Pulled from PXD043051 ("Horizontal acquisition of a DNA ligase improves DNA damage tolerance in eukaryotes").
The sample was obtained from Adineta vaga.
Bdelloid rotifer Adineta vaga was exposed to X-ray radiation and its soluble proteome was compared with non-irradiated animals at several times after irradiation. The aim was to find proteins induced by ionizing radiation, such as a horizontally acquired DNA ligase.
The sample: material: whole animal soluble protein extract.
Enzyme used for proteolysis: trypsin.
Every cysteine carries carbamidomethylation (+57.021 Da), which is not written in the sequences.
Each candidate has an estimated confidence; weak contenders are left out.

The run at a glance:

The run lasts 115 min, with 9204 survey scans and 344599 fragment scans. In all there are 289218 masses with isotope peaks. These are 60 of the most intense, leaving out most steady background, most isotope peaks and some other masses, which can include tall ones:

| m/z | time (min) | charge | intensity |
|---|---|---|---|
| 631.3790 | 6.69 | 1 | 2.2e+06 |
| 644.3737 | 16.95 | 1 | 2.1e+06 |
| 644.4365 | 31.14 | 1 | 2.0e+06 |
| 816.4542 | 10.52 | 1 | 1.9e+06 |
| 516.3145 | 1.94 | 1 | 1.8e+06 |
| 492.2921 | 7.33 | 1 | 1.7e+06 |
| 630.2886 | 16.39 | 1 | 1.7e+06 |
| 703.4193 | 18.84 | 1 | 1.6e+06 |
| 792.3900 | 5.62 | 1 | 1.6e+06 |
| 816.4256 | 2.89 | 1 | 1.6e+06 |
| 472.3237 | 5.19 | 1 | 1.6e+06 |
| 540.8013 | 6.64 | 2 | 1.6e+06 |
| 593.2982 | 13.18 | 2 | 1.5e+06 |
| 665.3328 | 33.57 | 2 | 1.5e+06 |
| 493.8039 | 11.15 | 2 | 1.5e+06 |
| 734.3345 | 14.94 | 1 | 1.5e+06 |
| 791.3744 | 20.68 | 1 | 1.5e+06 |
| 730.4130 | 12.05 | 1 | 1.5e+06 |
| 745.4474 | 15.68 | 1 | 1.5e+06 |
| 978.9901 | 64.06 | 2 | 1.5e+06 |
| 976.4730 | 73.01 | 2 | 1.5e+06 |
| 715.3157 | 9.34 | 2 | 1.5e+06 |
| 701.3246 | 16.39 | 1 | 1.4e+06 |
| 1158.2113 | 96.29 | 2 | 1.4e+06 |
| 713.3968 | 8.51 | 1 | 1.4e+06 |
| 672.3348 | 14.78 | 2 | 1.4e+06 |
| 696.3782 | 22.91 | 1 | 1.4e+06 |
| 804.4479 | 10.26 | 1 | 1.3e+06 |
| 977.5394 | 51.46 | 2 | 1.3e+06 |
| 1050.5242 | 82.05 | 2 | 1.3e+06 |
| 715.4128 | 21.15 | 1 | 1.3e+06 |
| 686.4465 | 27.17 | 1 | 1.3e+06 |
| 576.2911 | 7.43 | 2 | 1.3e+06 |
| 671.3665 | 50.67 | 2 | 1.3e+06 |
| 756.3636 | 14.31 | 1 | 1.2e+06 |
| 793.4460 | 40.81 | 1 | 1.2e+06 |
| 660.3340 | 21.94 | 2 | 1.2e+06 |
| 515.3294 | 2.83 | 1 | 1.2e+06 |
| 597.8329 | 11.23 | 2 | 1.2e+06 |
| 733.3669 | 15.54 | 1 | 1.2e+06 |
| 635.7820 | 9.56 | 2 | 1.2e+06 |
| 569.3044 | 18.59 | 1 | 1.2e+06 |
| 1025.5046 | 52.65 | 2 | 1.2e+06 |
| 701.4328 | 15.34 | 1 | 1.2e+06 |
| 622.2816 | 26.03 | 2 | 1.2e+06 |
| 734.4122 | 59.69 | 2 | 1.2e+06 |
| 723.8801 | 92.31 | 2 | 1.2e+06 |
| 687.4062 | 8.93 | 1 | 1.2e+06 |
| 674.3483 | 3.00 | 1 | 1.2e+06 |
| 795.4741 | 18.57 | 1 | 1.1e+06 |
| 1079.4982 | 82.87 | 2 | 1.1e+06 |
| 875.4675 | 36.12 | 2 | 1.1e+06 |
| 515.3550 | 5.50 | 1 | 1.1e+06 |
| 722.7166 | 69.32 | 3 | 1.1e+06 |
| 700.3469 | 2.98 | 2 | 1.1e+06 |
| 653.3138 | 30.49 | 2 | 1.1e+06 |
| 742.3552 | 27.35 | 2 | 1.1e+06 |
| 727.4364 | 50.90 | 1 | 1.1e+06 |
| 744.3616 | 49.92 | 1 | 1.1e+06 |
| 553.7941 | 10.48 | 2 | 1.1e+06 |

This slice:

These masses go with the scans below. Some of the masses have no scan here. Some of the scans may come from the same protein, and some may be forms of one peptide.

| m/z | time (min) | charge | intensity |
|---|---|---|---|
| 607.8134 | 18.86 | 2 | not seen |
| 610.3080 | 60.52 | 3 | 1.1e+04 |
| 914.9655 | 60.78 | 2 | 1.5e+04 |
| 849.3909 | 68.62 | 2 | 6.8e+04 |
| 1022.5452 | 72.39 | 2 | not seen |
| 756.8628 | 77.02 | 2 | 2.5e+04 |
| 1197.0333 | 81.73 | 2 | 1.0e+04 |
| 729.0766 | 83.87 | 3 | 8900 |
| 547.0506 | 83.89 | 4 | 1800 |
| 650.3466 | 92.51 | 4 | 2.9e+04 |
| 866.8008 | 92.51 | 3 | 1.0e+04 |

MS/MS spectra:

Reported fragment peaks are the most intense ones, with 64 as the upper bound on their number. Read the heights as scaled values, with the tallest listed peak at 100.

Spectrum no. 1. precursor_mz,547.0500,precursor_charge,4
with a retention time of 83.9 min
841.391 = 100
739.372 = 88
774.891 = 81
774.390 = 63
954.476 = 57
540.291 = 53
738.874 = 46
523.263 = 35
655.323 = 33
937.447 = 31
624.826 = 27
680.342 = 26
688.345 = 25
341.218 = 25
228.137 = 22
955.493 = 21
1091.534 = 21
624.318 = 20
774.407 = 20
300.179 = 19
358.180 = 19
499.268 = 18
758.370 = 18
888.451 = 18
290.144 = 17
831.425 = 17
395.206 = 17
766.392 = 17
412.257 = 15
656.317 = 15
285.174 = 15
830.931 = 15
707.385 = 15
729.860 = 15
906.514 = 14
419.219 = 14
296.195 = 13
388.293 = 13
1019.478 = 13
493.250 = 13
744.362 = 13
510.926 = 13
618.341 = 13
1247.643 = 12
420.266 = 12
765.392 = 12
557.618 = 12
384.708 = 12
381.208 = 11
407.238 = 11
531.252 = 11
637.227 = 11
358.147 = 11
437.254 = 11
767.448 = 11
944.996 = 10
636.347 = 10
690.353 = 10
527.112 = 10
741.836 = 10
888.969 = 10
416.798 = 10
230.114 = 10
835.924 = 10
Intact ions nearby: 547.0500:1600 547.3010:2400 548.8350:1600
Proposed peptide: LALLNIATQGVHLWDLHDR
ID confidence: 99%
Identified fragments: y2+ (290.144); LLN internal (341.218); GVHL internal (407.238); ALLN internal (412.257); y4-NH3+ (523.263); y4+ (540.291); y10++ (624.318); y5+ (655.323); y11++ (688.345); y12-H2O++ (729.860); y12++ (738.874); y13-H2O++ (765.392); y13++ (774.390); y13++ isotope (774.891); y14++ (830.931); y14++ isotope (831.425); y6+ (841.391); y7-NH3+ (937.447); y7+ (954.476); y8+ (1091.534); y10+ (1247.643)

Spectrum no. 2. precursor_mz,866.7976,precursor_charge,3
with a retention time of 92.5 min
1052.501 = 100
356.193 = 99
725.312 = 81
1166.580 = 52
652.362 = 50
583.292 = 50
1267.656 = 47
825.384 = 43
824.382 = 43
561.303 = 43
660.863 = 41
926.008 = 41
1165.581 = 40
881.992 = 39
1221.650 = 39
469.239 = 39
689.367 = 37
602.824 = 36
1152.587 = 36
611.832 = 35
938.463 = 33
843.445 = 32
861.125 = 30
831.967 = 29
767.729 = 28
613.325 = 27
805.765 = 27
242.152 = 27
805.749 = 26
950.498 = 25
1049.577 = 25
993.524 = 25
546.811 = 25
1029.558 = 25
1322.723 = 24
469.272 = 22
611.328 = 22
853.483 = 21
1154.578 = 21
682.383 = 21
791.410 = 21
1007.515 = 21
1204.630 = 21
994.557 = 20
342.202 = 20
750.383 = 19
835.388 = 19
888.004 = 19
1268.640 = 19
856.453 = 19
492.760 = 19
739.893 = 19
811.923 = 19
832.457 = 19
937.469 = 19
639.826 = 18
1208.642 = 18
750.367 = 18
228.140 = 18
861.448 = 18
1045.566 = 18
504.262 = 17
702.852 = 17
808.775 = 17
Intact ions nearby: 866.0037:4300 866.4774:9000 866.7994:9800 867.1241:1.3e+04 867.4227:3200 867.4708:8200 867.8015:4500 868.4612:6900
Proposed peptide: ALIDEAHSLGLTVLLDLVHSHGCK
ID confidence: 75%
Could also be: anything else 25%
Identified fragments: LID internal (342.202); y8++ (469.239); b10++ (504.262); y10++ (583.292); b12++ (611.328); b6+ (613.325); y11++ (639.826); b13++ (660.863); y12++ (689.367); y6+ (725.312); y13++ (739.893); b7+ (750.383); y21+++ (767.729); y7+ (824.382); y7+ isotope (825.384); precursor-NH3+++ (861.125); b17++ (888.004); y8+ (937.469); b9+ (950.498); y18++ (993.524); b10+ (1007.515); b20++ (1049.577); y9+ (1052.501); y10+ (1165.581); y10+ isotope (1166.580); b12+ (1221.650)

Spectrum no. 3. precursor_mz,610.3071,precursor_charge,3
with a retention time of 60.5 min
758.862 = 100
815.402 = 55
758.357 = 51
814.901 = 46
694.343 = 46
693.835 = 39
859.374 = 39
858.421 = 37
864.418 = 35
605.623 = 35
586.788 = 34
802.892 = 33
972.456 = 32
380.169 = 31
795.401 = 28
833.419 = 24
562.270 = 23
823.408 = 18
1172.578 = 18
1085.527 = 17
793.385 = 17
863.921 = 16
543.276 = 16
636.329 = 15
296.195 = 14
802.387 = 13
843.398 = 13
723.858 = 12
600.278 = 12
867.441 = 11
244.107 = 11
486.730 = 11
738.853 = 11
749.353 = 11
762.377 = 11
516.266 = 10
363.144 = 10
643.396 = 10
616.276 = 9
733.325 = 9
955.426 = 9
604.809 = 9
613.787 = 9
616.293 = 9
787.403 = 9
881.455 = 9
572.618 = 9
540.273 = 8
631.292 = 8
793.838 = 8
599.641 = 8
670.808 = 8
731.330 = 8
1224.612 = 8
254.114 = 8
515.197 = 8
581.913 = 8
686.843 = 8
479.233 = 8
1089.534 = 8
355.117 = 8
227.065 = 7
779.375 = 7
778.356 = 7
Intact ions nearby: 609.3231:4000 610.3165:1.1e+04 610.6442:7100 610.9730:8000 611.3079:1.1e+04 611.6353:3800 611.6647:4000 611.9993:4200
Proposed peptide: no peptide assigned

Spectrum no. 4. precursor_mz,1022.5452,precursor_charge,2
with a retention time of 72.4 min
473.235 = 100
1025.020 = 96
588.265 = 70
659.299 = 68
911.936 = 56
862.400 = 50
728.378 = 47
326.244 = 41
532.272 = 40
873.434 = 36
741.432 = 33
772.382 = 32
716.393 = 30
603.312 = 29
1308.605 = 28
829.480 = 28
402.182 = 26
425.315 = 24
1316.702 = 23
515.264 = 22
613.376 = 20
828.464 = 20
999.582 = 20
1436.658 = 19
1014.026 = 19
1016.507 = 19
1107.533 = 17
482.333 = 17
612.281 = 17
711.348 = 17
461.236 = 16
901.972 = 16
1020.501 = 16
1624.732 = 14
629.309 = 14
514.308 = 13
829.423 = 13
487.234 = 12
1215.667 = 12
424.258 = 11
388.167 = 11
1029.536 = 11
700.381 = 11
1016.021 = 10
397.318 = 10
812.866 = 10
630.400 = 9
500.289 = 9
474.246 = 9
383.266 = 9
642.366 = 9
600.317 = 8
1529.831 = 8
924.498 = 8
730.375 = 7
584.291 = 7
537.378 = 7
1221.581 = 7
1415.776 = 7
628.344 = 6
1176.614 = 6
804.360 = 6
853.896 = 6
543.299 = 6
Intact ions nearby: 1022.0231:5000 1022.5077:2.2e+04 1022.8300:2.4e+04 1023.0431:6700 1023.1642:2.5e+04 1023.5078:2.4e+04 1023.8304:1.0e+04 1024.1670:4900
Proposed peptide: LQCLNVTTDGIILAADAQK
ID confidence: 99%
Identified fragments: CLN internal (388.167); b3+ (402.182); y4+ (461.236); CLNV internal (487.234); y10++ (500.289); b4+ (515.264); y5+ (532.272); y6+ (603.312); b5-NH3+ (612.281); b5+ (629.309); a6+ (700.381); b6-NH3+ (711.348); y7+ (716.393); b6+ (728.378); b7+ (829.423); y8+ (829.480); y17++ (901.972); y10+ (999.582); precursor-NH3++ (1014.026); y12+ (1215.667); y13+ (1316.702); y14+ (1415.776); y15+ (1529.831)

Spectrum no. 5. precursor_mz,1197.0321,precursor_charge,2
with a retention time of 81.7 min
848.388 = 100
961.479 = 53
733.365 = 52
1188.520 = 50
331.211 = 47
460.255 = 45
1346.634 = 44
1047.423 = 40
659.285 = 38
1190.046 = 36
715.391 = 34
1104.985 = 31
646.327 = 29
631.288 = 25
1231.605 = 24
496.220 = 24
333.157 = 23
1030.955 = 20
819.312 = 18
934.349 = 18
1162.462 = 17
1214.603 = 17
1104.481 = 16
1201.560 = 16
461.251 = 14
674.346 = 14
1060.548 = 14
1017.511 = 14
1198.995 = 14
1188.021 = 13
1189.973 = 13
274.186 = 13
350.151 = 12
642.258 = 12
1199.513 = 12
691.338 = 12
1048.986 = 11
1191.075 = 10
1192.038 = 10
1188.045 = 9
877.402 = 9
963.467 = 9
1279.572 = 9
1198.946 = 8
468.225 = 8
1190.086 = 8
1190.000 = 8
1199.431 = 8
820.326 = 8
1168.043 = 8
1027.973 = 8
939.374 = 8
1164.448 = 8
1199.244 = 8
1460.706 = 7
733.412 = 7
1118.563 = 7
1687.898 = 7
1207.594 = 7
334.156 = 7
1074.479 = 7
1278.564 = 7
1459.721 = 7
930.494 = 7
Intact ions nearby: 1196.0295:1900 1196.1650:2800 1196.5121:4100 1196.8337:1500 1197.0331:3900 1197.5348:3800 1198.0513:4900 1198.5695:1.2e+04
Proposed peptide: GQFYYCDIDGNVIDSWEGVR
ID confidence: 99%
Identified fragments: y2+ (274.186); y3+ (331.211); b3+ (333.157); y4+ (460.255); a4+ (468.225); b4+ (496.220); a5+ (631.288); b5-NH3+ (642.258); y5+ (646.327); b5+ (659.285); y6+ (733.365); b6+ (819.312); y7+ (848.388); b7+ (934.349); y8+ (961.479); y17++ (1030.955); b8+ (1047.423); y9+ (1060.548); y18++ (1104.481); y18++ isotope (1104.985); b9+ (1162.462); precursor-H2O++ (1188.021); precursor-NH3++ (1188.520); y11-NH3+ (1214.603); y11+ (1231.605); y12+ (1346.634); y13+ (1459.721)

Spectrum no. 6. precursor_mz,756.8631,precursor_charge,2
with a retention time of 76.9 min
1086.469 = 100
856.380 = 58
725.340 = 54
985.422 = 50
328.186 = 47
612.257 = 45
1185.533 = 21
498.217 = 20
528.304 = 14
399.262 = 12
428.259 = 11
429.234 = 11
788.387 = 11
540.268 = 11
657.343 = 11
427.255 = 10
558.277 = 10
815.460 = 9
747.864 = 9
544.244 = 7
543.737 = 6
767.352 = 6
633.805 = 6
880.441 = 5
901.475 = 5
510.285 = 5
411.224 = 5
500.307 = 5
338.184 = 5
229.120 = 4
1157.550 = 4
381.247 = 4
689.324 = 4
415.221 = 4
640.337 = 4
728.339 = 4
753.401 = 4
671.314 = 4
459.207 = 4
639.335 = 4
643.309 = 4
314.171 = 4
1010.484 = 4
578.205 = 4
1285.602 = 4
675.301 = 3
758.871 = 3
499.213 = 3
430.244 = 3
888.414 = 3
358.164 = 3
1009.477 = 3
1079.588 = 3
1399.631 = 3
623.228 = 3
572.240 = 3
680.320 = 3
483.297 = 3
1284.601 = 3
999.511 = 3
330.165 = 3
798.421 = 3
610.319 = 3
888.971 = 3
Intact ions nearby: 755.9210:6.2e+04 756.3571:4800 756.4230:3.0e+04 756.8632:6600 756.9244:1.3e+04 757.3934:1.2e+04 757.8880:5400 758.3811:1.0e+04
Proposed peptide: LDVVTEMLNCYR
ID confidence: 75%
Could also be: anything else 25%
Identified fragments: b2+ (229.120); DVV internal (314.171); b3+ (328.186); VTE internal (330.165); y2+ (338.184); a4+ (399.262); DVVT internal (415.221); b4+ (427.255); VVTE internal (429.234); y3+ (498.217); a5+ (500.307); b5-H2O+ (510.285); b5+ (528.304); y8++ (543.737); y4+ (612.257); y10-H2O++ (633.805); b6-H2O+ (639.335); b6+ (657.343); y5+ (725.340); precursor-H2O++ (747.864); b7+ (788.387); y6+ (856.380); b8+ (901.475); y7+ (985.422); y8+ (1086.469); b10-H2O+ (1157.550); y9+ (1185.533); y10+ (1284.601); y10+ isotope (1285.602); y11+ (1399.631)

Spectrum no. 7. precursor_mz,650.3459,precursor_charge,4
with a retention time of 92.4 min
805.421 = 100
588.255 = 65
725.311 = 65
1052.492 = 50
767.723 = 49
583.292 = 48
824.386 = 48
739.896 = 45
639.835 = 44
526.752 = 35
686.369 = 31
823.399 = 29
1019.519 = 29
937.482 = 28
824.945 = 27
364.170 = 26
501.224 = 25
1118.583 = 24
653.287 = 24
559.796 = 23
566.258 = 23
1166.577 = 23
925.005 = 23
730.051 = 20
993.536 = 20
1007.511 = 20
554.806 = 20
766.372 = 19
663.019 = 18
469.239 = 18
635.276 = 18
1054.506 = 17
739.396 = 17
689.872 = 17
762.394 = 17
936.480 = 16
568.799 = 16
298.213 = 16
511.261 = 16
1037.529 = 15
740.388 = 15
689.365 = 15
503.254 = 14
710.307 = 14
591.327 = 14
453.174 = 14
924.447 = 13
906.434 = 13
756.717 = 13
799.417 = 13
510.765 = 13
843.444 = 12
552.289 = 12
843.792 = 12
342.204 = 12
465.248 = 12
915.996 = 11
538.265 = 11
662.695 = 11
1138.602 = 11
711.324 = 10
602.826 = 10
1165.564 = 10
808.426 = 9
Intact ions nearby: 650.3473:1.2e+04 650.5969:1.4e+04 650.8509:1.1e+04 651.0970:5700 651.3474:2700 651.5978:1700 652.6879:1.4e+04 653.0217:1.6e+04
Proposed peptide: ALIDEAHSLGLTVLLDLVHSHGCK
ID confidence: 75%
Could also be: anything else 25%
Identified fragments: b3+ (298.213); LID internal (342.204); y3+ (364.170); DEAH internal (453.174); DLVH internal (465.248); y8++ (469.239); y4+ (501.224); y9++ (526.752); y10++ (583.292); y5+ (588.255); y11++ (639.835); y18+++ (662.695); y19+++ (686.369); y12++ (689.365); y12++ isotope (689.872); y6+ (725.311); y13++ (739.896); y21+++ (767.723); y22+++ (805.421); y7+ (824.386); y15++ (824.945); y17-H2O++ (915.996); y17++ (925.005); y8+ (937.482); y18++ (993.536); b10+ (1007.511); y9+ (1052.492); y10+ (1165.564)

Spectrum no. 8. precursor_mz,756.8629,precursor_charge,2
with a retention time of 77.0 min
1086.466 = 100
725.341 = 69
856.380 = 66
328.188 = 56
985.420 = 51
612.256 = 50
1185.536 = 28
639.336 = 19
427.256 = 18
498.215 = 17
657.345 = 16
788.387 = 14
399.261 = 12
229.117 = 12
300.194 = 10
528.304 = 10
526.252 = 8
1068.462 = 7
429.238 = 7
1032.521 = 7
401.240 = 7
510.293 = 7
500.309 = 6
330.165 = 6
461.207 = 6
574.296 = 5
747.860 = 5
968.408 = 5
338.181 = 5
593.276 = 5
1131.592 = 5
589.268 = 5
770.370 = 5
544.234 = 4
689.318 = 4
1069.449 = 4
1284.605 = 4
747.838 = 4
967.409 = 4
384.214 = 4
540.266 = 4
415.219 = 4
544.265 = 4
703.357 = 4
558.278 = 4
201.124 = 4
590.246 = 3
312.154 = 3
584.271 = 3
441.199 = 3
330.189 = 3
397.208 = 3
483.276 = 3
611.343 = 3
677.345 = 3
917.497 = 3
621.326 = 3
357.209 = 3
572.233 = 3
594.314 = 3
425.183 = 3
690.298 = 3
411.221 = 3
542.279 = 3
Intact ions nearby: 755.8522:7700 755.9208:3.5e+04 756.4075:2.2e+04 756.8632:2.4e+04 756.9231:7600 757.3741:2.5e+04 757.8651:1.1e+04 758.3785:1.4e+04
Proposed peptide: LDVVTEMLNCYR
ID confidence: 75%
Could also be: anything else 25%
Identified fragments: a2+ (201.124); b2+ (229.117); a3+ (300.194); VTE-H2O internal (312.154); b3+ (328.188); VTE internal (330.165); y2+ (338.181); a4+ (399.261); DVVT internal (415.219); b4+ (427.256); VTEM internal (461.207); y3+ (498.215); a5+ (500.309); b5-H2O+ (510.293); b5+ (528.304); y9-H2O++ (584.271); y9++ (593.276); y4+ (612.256); b6-H2O+ (639.336); b6+ (657.345); y5+ (725.341); precursor-H2O++ (747.860); b7-H2O+ (770.370); b7+ (788.387); y6+ (856.380); y7-H2O+ (967.409); y7-NH3+ (968.408); y7+ (985.420); y8-H2O+ (1068.462); y8-NH3+ (1069.449); y8+ (1086.466); y9+ (1185.536); y10+ (1284.605)

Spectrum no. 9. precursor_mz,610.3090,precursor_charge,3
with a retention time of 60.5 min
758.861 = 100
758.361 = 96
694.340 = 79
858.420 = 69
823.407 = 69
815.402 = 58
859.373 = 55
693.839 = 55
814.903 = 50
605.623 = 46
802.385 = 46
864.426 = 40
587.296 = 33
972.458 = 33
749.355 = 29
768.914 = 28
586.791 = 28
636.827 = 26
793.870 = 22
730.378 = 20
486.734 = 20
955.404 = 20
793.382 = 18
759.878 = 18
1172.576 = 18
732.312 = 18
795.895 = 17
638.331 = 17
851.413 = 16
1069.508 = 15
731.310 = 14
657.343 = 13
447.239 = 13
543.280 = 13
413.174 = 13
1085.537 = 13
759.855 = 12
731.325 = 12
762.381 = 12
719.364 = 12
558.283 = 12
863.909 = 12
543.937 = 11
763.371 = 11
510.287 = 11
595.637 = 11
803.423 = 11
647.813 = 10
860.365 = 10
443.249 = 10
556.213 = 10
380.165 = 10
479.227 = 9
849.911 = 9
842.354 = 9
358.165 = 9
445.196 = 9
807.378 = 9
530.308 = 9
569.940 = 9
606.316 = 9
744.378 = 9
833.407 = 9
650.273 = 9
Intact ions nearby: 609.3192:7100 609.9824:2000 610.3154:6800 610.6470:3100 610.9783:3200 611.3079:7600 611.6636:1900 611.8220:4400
Proposed peptide: none found

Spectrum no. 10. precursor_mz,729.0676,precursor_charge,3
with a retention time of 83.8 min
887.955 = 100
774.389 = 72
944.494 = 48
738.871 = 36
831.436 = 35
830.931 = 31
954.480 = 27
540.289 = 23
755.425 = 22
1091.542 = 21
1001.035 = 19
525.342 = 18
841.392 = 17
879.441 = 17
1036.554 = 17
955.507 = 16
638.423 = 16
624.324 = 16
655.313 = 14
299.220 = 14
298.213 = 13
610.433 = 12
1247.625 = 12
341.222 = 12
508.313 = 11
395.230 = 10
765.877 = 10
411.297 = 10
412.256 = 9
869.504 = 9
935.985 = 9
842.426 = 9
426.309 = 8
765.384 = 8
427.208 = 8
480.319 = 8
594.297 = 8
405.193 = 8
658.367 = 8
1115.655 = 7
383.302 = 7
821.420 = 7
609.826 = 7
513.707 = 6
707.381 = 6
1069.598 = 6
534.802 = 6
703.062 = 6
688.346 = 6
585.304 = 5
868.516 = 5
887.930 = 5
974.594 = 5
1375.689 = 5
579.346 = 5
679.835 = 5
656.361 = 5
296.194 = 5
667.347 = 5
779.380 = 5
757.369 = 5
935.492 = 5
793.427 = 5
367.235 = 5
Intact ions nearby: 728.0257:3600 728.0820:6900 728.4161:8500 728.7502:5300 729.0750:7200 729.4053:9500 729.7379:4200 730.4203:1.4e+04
Same neutral mass as scan 1, at another charge and at about the same time. Shared peaks include that scan's y7+, y8+, y10+, y10++, y11++, y12++, y13++ and y14++.
Proposed peptide: LALLNIATQGVHLWDLHDR
ID confidence: 99%
Identified fragments: b3+ (298.213); a4+ (383.302); b4+ (411.297); ALLN internal (412.256); y3+ (427.208); b5-NH3+ (508.313); b5+ (525.342); y4+ (540.289); a6+ (610.433); y10++ (624.324); b6+ (638.423); y5+ (655.313); y11-NH3++ (679.835); y11++ (688.346); y12++ (738.871); y13-H2O++ (765.384); y13-NH3++ (765.877); y13++ (774.389); y14++ (830.931); y14++ isotope (831.436); y6+ (841.392); y15-NH3++ (879.441); y15++ (887.955); y16-H2O++ (935.492); y16-NH3++ (935.985); y16++ (944.494); y7+ (954.480); y17++ (1001.035); y18++ (1036.554); y8+ (1091.542); y10+ (1247.625); y11+ (1375.689)

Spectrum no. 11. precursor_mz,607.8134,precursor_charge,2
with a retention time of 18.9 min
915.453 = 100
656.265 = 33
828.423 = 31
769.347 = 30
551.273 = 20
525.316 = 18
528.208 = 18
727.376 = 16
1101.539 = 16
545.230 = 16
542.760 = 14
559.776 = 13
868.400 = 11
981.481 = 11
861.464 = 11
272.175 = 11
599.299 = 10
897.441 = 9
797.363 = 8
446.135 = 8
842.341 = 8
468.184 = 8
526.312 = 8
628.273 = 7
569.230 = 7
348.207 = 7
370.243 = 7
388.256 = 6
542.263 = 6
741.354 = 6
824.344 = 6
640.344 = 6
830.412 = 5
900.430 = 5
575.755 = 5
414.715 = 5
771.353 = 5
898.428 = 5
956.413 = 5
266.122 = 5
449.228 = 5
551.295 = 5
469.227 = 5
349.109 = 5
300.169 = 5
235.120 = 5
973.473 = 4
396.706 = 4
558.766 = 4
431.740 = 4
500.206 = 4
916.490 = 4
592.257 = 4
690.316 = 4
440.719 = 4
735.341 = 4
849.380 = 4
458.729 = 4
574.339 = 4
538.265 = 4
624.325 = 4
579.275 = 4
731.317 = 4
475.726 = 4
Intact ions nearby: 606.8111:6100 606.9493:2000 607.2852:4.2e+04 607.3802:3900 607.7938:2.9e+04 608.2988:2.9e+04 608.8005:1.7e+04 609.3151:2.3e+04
Proposed peptide: IWSTSDHQIK
ID confidence: 99%
Identified fragments: a2+ (272.175); b2+ (300.169); y3-H2O+ (370.243); y3+ (388.256); y7++ (414.715); y8-H2O++ (449.228); SDHQ internal (468.184); y4+ (525.316); y9-H2O++ (542.263); y9-NH3++ (542.760); y9++ (551.273); precursor-NH3++ (599.299); y5+ (640.344); b6+ (690.316); y6+ (727.376); y7+ (828.423); y8-H2O+ (897.441); y8-NH3+ (898.428); y8+ (915.453); y9+ (1101.539)

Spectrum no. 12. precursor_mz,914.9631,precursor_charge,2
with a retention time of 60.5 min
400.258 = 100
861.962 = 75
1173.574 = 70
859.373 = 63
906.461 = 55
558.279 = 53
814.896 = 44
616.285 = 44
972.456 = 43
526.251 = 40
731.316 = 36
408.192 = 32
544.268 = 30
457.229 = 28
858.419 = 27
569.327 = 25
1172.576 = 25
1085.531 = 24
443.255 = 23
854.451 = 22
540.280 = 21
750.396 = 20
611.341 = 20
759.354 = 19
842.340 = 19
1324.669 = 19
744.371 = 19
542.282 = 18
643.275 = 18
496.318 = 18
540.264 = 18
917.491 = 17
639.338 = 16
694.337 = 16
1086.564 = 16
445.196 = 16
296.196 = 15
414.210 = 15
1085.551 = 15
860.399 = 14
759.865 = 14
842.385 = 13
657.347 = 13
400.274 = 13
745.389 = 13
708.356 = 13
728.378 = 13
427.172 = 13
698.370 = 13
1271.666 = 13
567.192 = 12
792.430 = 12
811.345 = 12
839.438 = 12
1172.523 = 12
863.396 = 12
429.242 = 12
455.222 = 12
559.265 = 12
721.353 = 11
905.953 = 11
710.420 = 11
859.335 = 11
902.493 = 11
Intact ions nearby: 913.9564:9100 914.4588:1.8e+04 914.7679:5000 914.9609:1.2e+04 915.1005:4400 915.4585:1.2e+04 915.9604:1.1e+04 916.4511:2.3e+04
Proposed peptide: no peptide assigned

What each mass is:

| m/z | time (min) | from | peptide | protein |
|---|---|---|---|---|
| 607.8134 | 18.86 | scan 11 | IWSTSDHQIK | CTLH domain-containing protein (A0A814UU36) |
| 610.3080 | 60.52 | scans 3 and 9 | unknown | - |
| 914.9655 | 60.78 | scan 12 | unknown | - |
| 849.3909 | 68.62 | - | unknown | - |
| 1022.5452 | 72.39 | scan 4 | LQCLNVTTDGIILAADAQK | CTLH domain-containing protein (A0A814UU36) |
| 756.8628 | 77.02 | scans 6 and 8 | LDVVTEMLNCYR (uncertain) | - |
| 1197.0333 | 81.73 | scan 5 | GQFYYCDIDGNVIDSWEGVR | CTLH domain-containing protein (A0A814UU36) |
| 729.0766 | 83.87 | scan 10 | LALLNIATQGVHLWDLHDR | CTLH domain-containing protein (A0A814UU36) |
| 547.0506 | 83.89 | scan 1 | LALLNIATQGVHLWDLHDR | CTLH domain-containing protein (A0A814UU36) |
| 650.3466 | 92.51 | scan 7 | ALIDEAHSLGLTVLLDLVHSHGCK (uncertain) | - |
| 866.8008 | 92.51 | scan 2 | ALIDEAHSLGLTVLLDLVHSHGCK (uncertain) | - |

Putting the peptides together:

- Scans 1, 4, 5, 10 and 11: 4 peptides of CTLH domain-containing protein (EDS130_LOCUS24218, A0A814UU36, Adineta ricciae). These scans cover residues 398-436, 469-487 and 569-578 of its 586 residues.